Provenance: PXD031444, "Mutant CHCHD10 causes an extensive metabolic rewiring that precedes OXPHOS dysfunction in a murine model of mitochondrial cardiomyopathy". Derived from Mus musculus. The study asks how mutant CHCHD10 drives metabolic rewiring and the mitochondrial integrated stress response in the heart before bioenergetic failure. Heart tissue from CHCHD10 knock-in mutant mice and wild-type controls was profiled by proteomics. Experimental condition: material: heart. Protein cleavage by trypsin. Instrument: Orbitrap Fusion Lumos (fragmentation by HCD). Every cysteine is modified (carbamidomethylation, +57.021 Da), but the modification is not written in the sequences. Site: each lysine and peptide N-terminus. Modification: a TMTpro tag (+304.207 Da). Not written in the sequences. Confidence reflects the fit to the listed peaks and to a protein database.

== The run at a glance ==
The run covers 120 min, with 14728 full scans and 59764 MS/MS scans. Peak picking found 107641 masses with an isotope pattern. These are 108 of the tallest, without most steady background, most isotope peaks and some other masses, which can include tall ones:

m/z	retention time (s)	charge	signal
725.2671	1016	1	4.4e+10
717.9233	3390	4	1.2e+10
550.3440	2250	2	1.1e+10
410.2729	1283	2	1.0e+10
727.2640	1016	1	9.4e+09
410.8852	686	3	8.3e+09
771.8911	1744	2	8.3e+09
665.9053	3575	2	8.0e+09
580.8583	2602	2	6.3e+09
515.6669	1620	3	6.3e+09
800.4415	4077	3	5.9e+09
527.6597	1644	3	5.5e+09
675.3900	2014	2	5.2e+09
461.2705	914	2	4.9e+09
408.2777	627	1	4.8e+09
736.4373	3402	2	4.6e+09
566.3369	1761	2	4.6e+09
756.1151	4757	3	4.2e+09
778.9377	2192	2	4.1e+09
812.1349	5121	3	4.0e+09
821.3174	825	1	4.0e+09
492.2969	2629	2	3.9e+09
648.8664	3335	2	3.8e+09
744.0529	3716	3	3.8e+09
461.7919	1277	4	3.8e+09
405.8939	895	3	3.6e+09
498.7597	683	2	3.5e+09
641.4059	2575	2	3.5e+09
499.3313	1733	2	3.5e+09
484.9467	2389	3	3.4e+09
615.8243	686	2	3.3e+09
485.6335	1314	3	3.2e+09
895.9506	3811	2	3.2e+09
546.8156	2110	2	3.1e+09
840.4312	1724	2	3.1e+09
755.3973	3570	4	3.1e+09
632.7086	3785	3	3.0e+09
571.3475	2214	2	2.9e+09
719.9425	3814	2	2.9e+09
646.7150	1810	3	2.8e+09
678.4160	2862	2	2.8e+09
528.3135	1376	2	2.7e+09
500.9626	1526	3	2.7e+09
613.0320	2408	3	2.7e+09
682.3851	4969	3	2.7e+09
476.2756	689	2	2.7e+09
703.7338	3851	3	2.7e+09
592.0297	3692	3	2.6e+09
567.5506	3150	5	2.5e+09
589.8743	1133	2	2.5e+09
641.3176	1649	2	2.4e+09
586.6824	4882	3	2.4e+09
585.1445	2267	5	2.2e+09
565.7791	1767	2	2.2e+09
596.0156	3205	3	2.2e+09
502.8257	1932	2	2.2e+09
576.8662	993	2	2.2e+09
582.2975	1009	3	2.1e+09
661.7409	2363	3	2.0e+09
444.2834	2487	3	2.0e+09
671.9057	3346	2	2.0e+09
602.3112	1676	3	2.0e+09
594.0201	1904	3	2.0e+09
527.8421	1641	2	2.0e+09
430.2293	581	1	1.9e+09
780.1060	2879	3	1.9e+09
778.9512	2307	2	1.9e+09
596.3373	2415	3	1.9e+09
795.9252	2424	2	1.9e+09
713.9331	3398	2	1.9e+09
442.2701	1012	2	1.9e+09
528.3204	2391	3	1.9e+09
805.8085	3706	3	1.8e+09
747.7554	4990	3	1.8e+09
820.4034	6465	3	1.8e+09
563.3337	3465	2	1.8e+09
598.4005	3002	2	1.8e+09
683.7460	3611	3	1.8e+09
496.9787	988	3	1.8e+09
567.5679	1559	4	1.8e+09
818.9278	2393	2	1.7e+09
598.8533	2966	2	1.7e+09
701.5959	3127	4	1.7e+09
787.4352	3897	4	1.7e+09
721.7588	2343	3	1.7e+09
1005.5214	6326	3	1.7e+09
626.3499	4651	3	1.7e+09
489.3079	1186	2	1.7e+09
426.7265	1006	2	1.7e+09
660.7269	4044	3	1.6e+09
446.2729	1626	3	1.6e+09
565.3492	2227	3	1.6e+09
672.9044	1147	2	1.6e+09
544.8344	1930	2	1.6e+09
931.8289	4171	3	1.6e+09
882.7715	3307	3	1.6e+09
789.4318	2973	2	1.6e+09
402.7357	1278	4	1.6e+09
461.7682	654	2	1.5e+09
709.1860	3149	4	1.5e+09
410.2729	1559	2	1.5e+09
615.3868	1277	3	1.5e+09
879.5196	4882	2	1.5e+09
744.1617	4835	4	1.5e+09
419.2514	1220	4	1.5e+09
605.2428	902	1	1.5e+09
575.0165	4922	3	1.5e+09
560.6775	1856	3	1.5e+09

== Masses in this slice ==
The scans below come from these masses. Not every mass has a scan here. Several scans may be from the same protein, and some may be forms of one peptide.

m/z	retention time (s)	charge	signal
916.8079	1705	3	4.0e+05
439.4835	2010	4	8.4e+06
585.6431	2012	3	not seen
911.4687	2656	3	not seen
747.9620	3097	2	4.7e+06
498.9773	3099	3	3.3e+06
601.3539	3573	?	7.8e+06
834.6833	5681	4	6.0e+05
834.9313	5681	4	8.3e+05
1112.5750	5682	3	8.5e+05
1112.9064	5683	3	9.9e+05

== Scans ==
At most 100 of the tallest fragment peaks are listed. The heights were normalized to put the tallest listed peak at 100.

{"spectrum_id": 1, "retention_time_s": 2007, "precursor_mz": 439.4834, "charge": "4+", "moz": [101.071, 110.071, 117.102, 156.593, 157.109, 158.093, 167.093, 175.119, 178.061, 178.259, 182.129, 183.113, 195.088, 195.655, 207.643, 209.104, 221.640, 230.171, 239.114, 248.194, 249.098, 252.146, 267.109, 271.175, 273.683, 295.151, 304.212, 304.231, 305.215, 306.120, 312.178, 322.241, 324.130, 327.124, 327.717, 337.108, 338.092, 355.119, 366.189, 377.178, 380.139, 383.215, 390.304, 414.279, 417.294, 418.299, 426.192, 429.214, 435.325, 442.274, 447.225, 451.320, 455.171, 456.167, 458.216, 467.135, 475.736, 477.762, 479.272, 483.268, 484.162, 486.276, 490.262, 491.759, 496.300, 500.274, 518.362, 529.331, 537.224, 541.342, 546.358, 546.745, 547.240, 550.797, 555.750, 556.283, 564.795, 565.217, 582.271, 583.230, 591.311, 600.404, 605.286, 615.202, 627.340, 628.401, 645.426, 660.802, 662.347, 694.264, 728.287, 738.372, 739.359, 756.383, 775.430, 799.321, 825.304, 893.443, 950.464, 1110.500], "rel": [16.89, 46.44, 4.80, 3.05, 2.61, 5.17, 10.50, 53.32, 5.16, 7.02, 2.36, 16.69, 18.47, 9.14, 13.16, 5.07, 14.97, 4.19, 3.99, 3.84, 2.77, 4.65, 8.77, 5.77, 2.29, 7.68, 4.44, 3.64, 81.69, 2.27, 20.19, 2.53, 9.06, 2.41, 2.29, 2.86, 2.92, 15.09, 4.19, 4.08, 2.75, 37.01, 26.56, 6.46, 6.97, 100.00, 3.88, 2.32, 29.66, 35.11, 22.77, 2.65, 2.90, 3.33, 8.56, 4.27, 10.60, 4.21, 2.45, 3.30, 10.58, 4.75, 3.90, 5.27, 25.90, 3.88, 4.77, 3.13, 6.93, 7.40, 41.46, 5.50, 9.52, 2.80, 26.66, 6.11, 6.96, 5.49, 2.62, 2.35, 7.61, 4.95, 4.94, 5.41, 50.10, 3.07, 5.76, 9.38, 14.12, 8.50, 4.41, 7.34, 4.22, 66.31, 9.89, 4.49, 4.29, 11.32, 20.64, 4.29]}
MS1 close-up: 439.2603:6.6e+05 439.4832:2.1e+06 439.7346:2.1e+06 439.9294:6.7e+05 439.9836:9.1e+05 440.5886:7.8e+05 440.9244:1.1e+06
Ion assignments:
ion	m/z
Imm-Q	101.07
Imm-H	110.07
y2++	156.59
y1-H2O+	157.11
y1-NH3+	158.09
internal GH-CO	167.09
y1+	175.12
internal GH	195.09
internal AH	209.10
internal HE-CO	239.11
internal HE-H2O	249.10
internal HE	267.11
y2-NH3+	295.15
intact tag	305.22
internal GHE-H2O	306.12
y2+	312.18
internal GHE	324.13
internal CGH	355.12
y3-NH3+	366.19
y3+	383.22
a1+	390.30
b1+	418.30
y7++	447.23
internal GHEM	455.17
y8++	475.74
y4-NH3+	479.27
internal CGHE	484.16
b6-NH3++	491.76
y4+	496.30
b6++	500.27
a2+	518.36
b2-NH3+	529.33
b2+	546.36
y9-H2O++	546.75
y9-NH3++	547.24
y9++	555.75
b7-NH3++	556.28
b7++	564.80
y10++	605.29
y5+	627.34
b3-NH3+	628.40
b3+	645.43
y11-NH3++	660.80
y6-H2O+	738.37
y6-NH3+	739.36
y6+	756.38
y7+	893.44
y8+	950.46
y9+	1110.50
Likeliest peptide: LQVCGHEMLAHR - secure, 99%

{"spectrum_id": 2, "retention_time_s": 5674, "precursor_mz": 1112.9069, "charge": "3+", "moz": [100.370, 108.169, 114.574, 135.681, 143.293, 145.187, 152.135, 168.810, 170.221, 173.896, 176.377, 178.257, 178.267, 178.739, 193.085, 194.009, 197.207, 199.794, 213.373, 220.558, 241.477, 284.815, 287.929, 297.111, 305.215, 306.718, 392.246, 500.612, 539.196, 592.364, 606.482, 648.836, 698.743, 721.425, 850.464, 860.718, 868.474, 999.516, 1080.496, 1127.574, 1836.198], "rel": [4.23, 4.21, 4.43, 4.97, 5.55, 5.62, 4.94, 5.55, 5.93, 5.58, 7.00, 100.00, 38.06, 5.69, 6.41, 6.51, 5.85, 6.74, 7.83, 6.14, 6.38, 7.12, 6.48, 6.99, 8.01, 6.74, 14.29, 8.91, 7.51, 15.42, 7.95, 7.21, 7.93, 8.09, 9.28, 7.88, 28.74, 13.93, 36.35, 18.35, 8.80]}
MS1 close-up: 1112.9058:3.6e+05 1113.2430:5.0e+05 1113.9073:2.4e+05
Ion assignments:
ion	m/z
intact tag	305.22
b1+	392.25
b3+	592.36
b4-H2O+	721.43
b5-H2O+	850.46
b5+	868.47
b6+	999.52
y9+	1080.50
b7+	1127.57
Likeliest peptide: SLSFEMQPDELLEKPMSPMQYAR picked at isotope +1 - probable, 90%

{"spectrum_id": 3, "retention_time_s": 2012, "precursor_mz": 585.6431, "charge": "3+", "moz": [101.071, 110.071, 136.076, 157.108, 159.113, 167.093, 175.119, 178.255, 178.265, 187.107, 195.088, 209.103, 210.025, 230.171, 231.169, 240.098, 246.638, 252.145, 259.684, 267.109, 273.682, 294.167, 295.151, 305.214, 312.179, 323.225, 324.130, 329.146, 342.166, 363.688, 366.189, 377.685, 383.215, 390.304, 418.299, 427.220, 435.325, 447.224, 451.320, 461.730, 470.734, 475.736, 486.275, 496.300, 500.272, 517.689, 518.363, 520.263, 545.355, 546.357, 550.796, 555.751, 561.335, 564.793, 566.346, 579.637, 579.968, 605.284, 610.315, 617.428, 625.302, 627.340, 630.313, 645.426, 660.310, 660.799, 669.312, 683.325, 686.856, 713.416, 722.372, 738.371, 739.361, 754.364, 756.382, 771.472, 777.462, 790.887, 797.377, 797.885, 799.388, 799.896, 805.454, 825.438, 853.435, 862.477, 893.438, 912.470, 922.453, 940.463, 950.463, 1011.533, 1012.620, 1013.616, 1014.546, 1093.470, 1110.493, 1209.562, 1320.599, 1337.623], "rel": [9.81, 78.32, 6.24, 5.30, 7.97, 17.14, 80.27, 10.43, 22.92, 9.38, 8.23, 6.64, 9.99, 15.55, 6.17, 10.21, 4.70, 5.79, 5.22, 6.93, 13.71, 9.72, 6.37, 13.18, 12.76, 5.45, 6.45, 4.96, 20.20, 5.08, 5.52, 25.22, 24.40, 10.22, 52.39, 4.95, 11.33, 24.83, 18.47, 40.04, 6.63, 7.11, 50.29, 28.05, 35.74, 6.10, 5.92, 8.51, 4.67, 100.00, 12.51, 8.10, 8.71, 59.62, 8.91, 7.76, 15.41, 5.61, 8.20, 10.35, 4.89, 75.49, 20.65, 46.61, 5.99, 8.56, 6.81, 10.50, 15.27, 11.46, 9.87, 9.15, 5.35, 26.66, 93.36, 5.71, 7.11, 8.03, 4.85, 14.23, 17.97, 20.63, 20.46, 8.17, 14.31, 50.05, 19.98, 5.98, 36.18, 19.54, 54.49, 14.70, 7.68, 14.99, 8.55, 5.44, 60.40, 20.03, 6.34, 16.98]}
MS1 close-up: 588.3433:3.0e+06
Same neutral mass as scan 1, at another charge and at about the same time. The peaks in common include scan 1's y6+, y7+, y7++, y8+, y8++, y9+, y9++ and y10++.
Ion assignments:
ion	m/z
Imm-Q	101.07
Imm-H	110.07
y1-H2O+	157.11
internal GH-CO	167.09
y1+	175.12
internal GH	195.09
internal AH	209.10
internal HE	267.11
y2-H2O+	294.17
y2-NH3+	295.15
intact tag	305.21
y2+	312.18
internal GHE	324.13
y3-NH3+	366.19
y3+	383.22
a1+	390.30
b1+	418.30
y7++	447.22
y8++	475.74
y4+	496.30
b6++	500.27
a2+	518.36
b2+	546.36
y9++	555.75
b7++	564.79
precursor-H2O+++	579.64
precursor-NH3+++	579.97
y10++	605.28
y5-NH3+	610.32
a3+	617.43
y5+	627.34
b8++	630.31
b3+	645.43
y11-H2O++	660.31
y11-NH3++	660.80
y11++	669.31
b9++	686.86
b10++	722.37
y6-H2O+	738.37
y6-NH3+	739.36
y6+	756.38
a4+	777.46
b4+	805.45
b5+	862.48
y7+	893.44
y8+	950.46
y9-NH3+	1093.47
y9+	1110.49
y10+	1209.56
y11-NH3+	1320.60
y11+	1337.62
Likeliest peptide: LQVCGHEMLAHR - secure, 99%

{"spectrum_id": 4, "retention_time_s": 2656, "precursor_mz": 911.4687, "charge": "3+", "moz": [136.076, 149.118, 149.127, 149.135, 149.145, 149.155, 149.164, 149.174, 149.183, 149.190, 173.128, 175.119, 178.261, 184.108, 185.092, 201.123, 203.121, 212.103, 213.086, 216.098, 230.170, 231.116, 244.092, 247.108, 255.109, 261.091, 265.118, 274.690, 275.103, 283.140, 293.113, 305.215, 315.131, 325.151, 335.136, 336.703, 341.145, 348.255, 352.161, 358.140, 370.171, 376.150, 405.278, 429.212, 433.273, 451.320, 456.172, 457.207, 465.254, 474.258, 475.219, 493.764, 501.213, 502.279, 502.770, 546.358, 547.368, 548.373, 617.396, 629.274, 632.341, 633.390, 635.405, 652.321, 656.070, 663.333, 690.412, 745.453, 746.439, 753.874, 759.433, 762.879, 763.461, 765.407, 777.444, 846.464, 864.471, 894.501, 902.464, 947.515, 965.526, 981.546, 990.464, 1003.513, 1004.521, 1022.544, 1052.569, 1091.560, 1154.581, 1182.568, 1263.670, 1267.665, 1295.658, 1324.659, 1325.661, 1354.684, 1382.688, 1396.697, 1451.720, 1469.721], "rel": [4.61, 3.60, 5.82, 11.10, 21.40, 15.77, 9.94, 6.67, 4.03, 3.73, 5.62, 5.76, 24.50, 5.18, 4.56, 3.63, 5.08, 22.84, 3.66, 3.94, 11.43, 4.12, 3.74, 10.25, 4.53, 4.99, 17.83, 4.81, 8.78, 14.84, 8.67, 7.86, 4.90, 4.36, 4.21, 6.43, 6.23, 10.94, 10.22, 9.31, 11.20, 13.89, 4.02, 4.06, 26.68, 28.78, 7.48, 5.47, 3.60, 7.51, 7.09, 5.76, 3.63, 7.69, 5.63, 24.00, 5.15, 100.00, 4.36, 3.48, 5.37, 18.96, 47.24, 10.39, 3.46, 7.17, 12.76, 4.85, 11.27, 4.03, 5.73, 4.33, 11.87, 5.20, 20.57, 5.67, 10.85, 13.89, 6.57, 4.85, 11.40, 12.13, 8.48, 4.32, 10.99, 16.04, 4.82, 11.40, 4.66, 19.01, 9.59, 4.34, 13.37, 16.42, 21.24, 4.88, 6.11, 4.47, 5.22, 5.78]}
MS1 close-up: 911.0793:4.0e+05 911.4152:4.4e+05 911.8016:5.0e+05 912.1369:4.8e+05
Ion assignments:
ion	m/z
internal IS-CO	173.13
internal PN-CO	184.11
internal SP	185.09
internal IS	201.12
internal PN	212.10
internal QS	216.10
y2++	274.69
internal PNA	283.14
intact tag	305.22
internal SPNA	370.17
a1+	405.28
b1+	433.27
y1+	451.32
internal PNASM	501.21
b2+	546.36
y2+	548.37
y3-H2O+	617.40
internal PNASMQ	629.27
y9++	632.34
b3+	633.39
y3+	635.41
b4+	690.41
y4-H2O+	745.45
y4-NH3+	746.44
b5-H2O+	759.43
y4+	763.46
b5+	777.44
b6-H2O+	846.46
b6+	864.47
y5+	894.50
b7-H2O+	947.52
b7+	965.53
b8+	1022.54
y7+	1052.57
a9+	1154.58
b9+	1182.57
y9+	1263.67
a10+	1267.67
b10+	1295.66
b11+	1382.69
b12-H2O+	1451.72
b12+	1469.72
Likeliest peptide: QISGSSTGCLSSPNASMQSPK - secure, 99%

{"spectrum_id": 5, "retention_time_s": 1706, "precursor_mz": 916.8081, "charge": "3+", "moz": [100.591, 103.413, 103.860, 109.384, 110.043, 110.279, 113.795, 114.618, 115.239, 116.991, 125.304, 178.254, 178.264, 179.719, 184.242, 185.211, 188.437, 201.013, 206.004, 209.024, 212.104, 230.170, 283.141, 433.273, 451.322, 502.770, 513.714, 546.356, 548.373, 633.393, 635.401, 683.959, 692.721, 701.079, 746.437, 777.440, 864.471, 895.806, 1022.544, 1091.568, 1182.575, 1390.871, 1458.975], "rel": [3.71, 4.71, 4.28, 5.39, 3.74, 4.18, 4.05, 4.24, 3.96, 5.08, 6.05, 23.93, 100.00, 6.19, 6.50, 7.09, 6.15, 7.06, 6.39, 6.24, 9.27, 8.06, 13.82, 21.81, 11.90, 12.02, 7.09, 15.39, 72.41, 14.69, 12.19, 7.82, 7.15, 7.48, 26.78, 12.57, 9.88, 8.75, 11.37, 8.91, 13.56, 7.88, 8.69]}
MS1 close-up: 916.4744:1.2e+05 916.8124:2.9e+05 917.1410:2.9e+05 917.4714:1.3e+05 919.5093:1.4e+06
Compared with scan 4, this peptide measures about 16.02 Da heavier. Shared peaks include that scan's b3+, b5+, b6+, b8+, b9+, y1+, y2+ and y3+.
Ion assignments:
ion	m/z
internal PN	212.10
internal PNA	283.14
b1+	433.27
y1+	451.32
b2+	546.36
y2+	548.37
b3+	633.39
y3+	635.40
y4-NH3+	746.44
b5+	777.44
b6+	864.47
b8+	1022.54
b9+	1182.58
Likeliest peptide: QISGSSTGCLSSPNASM[+15.9949]QSPK - probable, 90%

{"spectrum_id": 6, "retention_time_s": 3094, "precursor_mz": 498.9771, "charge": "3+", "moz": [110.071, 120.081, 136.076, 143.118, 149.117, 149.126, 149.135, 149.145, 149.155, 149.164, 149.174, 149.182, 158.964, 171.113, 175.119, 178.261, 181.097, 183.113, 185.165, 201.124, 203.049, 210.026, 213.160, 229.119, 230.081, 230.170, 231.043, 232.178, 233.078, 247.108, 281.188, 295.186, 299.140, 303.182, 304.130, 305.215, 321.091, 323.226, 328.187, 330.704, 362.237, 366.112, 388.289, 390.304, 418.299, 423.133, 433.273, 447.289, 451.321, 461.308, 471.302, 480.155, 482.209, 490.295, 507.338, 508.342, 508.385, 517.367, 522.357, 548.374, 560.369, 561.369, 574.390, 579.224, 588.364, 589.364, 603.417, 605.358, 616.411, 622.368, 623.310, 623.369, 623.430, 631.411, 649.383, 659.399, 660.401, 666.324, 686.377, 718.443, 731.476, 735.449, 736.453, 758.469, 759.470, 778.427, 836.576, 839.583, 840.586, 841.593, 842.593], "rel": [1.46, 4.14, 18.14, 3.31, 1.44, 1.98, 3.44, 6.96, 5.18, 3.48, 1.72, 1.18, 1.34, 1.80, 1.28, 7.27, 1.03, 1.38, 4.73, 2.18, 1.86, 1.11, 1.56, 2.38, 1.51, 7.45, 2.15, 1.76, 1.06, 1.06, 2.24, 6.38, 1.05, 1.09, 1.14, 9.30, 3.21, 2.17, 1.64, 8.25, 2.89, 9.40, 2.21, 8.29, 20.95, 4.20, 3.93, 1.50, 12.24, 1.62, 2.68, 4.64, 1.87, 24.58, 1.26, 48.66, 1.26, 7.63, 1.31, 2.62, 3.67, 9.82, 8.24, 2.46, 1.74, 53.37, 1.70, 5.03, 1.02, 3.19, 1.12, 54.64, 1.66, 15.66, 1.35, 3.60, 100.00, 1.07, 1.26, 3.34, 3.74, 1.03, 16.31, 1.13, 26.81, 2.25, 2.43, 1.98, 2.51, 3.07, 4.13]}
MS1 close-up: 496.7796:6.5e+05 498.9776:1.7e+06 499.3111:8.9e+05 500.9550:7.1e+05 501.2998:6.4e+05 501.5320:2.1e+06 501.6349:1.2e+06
Ion assignments:
ion	m/z
internal VA-CO	143.12
internal VA	171.11
internal VL-CO	185.17
internal LD-CO	201.12
internal VL	213.16
internal LD	229.12
y3-H2O++	303.18
intact tag	305.22
internal VLD	328.19
b1+	362.24
b2+	433.27
y1+	451.32
b3+	490.30
y2+	508.34
a4+	561.37
b4+	589.36
y3-H2O+	605.36
y3+	623.37
b5+	660.40
y4-H2O+	718.44
a6+	731.48
y4+	736.45
b6+	759.47
Likeliest peptide: GAGVAVLDGK - secure, 99%

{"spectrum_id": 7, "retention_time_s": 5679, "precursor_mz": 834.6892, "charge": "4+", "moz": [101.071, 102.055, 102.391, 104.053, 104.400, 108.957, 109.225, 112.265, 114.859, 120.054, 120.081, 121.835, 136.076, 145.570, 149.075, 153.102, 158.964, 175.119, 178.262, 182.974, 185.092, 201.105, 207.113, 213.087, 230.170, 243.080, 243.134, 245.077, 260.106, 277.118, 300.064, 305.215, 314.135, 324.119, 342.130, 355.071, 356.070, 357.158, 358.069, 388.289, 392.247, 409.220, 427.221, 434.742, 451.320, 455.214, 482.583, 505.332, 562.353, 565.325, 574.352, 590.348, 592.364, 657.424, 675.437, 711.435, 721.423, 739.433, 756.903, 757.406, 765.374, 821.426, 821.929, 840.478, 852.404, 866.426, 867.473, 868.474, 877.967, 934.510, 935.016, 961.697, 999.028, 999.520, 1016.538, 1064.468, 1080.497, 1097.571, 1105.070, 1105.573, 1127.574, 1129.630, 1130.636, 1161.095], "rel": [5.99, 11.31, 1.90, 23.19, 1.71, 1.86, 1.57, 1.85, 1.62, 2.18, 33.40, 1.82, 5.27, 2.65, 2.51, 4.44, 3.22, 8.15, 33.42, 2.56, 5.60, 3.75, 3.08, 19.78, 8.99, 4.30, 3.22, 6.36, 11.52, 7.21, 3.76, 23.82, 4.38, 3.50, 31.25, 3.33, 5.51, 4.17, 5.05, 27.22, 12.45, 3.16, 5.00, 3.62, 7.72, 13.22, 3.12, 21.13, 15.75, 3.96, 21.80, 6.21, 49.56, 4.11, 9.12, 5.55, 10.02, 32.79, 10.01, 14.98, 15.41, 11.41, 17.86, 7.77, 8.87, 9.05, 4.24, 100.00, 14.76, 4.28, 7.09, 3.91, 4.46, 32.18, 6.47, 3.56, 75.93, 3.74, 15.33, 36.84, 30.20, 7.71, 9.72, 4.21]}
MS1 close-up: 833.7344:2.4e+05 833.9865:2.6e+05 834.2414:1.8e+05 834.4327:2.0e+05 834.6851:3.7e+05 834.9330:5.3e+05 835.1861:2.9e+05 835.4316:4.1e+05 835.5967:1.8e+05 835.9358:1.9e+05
Ion assignments:
ion	m/z
Imm-Q	101.07
Imm-E	102.06
Imm-M	104.05
Imm-F	120.08
Imm-Y	136.08
y1+	175.12
internal SP	185.09
internal PD	213.09
internal EL	243.13
internal DE	245.08
internal MQ	260.11
internal FE	277.12
intact tag	305.22
internal PDE-H2O	324.12
internal PDE	342.13
internal MQP	357.16
b1+	392.25
y3+	409.22
internal PDEL	455.21
b2+	505.33
internal EK	562.35
b3-H2O+	574.35
b3+	592.36
internal LEK-H2O	657.42
internal LEK	675.44
a4+	711.44
b4-H2O+	721.42
b4+	739.43
y10++	756.90
y10++ M+1	757.41
y6+	765.37
y11++	821.43
y11++ M+1	821.93
a5+	840.48
y7+	852.40
y19+++	866.43
b5+	868.47
y12++	877.97
y13++	934.51
y13++ M+1	935.02
y14++	999.03
b6+	999.52
y9+	1080.50
y16++	1105.07
y16++ M+1	1105.57
b7+	1127.57
Likeliest peptide: SLSFEMQPDELLEKPMSPMQYAR - probable, 90%

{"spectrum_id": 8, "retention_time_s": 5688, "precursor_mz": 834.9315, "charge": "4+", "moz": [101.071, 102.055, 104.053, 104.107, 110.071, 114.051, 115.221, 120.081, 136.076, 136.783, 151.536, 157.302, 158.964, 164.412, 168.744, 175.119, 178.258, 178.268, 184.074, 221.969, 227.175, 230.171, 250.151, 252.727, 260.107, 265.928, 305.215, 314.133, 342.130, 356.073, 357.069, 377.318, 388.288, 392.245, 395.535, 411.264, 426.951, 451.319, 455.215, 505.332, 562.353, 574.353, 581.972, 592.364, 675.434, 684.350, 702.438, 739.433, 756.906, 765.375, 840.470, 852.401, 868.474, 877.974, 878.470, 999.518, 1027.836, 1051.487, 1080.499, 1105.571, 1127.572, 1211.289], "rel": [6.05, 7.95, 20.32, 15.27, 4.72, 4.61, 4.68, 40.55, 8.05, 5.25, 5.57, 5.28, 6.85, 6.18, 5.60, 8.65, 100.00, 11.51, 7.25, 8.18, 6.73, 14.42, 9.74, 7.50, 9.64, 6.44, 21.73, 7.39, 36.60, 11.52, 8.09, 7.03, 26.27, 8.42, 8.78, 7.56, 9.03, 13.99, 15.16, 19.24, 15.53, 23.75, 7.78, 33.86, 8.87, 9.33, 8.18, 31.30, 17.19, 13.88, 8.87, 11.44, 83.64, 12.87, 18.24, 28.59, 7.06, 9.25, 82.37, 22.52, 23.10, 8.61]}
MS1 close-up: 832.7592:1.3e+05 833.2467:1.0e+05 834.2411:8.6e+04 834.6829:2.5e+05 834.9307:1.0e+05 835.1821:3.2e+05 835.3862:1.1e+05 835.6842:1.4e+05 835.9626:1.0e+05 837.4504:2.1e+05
Ion assignments:
ion	m/z
Imm-Q	101.07
Imm-E	102.06
Imm-M	104.05
Imm-F	120.08
Imm-Y	136.08
y1+	175.12
internal LL	227.18
internal MQ	260.11
intact tag	305.22
internal PDE	342.13
b1+	392.25
internal PDEL	455.22
b2+	505.33
internal EK	562.35
b3-H2O+	574.35
b3+	592.36
internal LEK	675.43
b4+	739.43
y10++	756.91
y6+	765.38
y7+	852.40
b5+	868.47
y12++	877.97
y12++ M+1	878.47
b6+	999.52
y9+	1080.50
b7+	1127.57
Likeliest peptide: SLSFEMQPDELLEKPMSPMQYAR picked at isotope +1 - secure, 99%

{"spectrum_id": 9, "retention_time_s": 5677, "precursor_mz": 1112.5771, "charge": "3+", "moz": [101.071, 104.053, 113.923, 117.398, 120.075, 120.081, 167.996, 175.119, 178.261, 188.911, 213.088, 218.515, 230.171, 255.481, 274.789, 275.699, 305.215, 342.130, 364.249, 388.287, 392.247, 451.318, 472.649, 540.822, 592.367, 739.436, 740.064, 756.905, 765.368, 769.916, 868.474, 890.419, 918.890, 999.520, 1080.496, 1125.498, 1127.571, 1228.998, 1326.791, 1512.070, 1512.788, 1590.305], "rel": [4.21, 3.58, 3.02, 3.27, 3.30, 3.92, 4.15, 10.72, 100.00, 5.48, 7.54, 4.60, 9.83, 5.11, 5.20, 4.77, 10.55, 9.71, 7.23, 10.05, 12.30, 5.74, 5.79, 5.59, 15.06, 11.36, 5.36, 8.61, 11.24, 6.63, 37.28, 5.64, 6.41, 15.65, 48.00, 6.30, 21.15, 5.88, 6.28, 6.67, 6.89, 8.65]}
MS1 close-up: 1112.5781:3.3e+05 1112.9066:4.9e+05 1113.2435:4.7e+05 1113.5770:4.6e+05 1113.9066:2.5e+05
Same neutral mass as scan 7, in a different charge state and at about the same time. The peaks in common include that scan's b4+, b5+, b6+, b7+, y1+, y6+, y9+ and y10++.
Ion assignments:
ion	m/z
Imm-Q	101.07
Imm-M	104.05
Imm-F	120.08
y1+	175.12
internal PD	213.09
intact tag	305.22
internal PDE	342.13
a1+	364.25
b1+	392.25
b3+	592.37
b4+	739.44
y10++	756.91
y6+	765.37
b5+	868.47
b6+	999.52
y9+	1080.50
b7+	1127.57
y10+	1512.79
Likeliest peptide: SLSFEMQPDELLEKPMSPMQYAR - probable, 90%

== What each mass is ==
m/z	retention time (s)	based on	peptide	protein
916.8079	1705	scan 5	QISGSSTGCLSSPNASM[+15.9949]QSPK	Ivns1abp
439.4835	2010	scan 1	LQVCGHEMLAHR	Ivns1abp
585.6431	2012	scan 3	LQVCGHEMLAHR	Ivns1abp
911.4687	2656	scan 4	QISGSSTGCLSSPNASMQSPK	Ivns1abp
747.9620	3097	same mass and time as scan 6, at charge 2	GAGVAVLDGK	Ivns1abp
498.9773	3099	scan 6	GAGVAVLDGK	Ivns1abp
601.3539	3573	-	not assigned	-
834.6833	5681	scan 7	SLSFEMQPDELLEKPMSPMQYAR	Ivns1abp
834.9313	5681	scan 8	SLSFEMQPDELLEKPMSPMQYAR picked at isotope +1	Ivns1abp
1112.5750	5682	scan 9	SLSFEMQPDELLEKPMSPMQYAR	Ivns1abp
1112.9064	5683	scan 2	SLSFEMQPDELLEKPMSPMQYAR picked at isotope +1	Ivns1abp

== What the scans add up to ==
- Scans 1, 2, 3, 4, 5, 6, 7, 8 and 9: 4 peptides of Influenza virus NS1A-binding protein homolog (Ivns1abp, Q920Q8). These scans cover residues 36-47, 266-286, 336-358 and 551-560 of its 642 residues.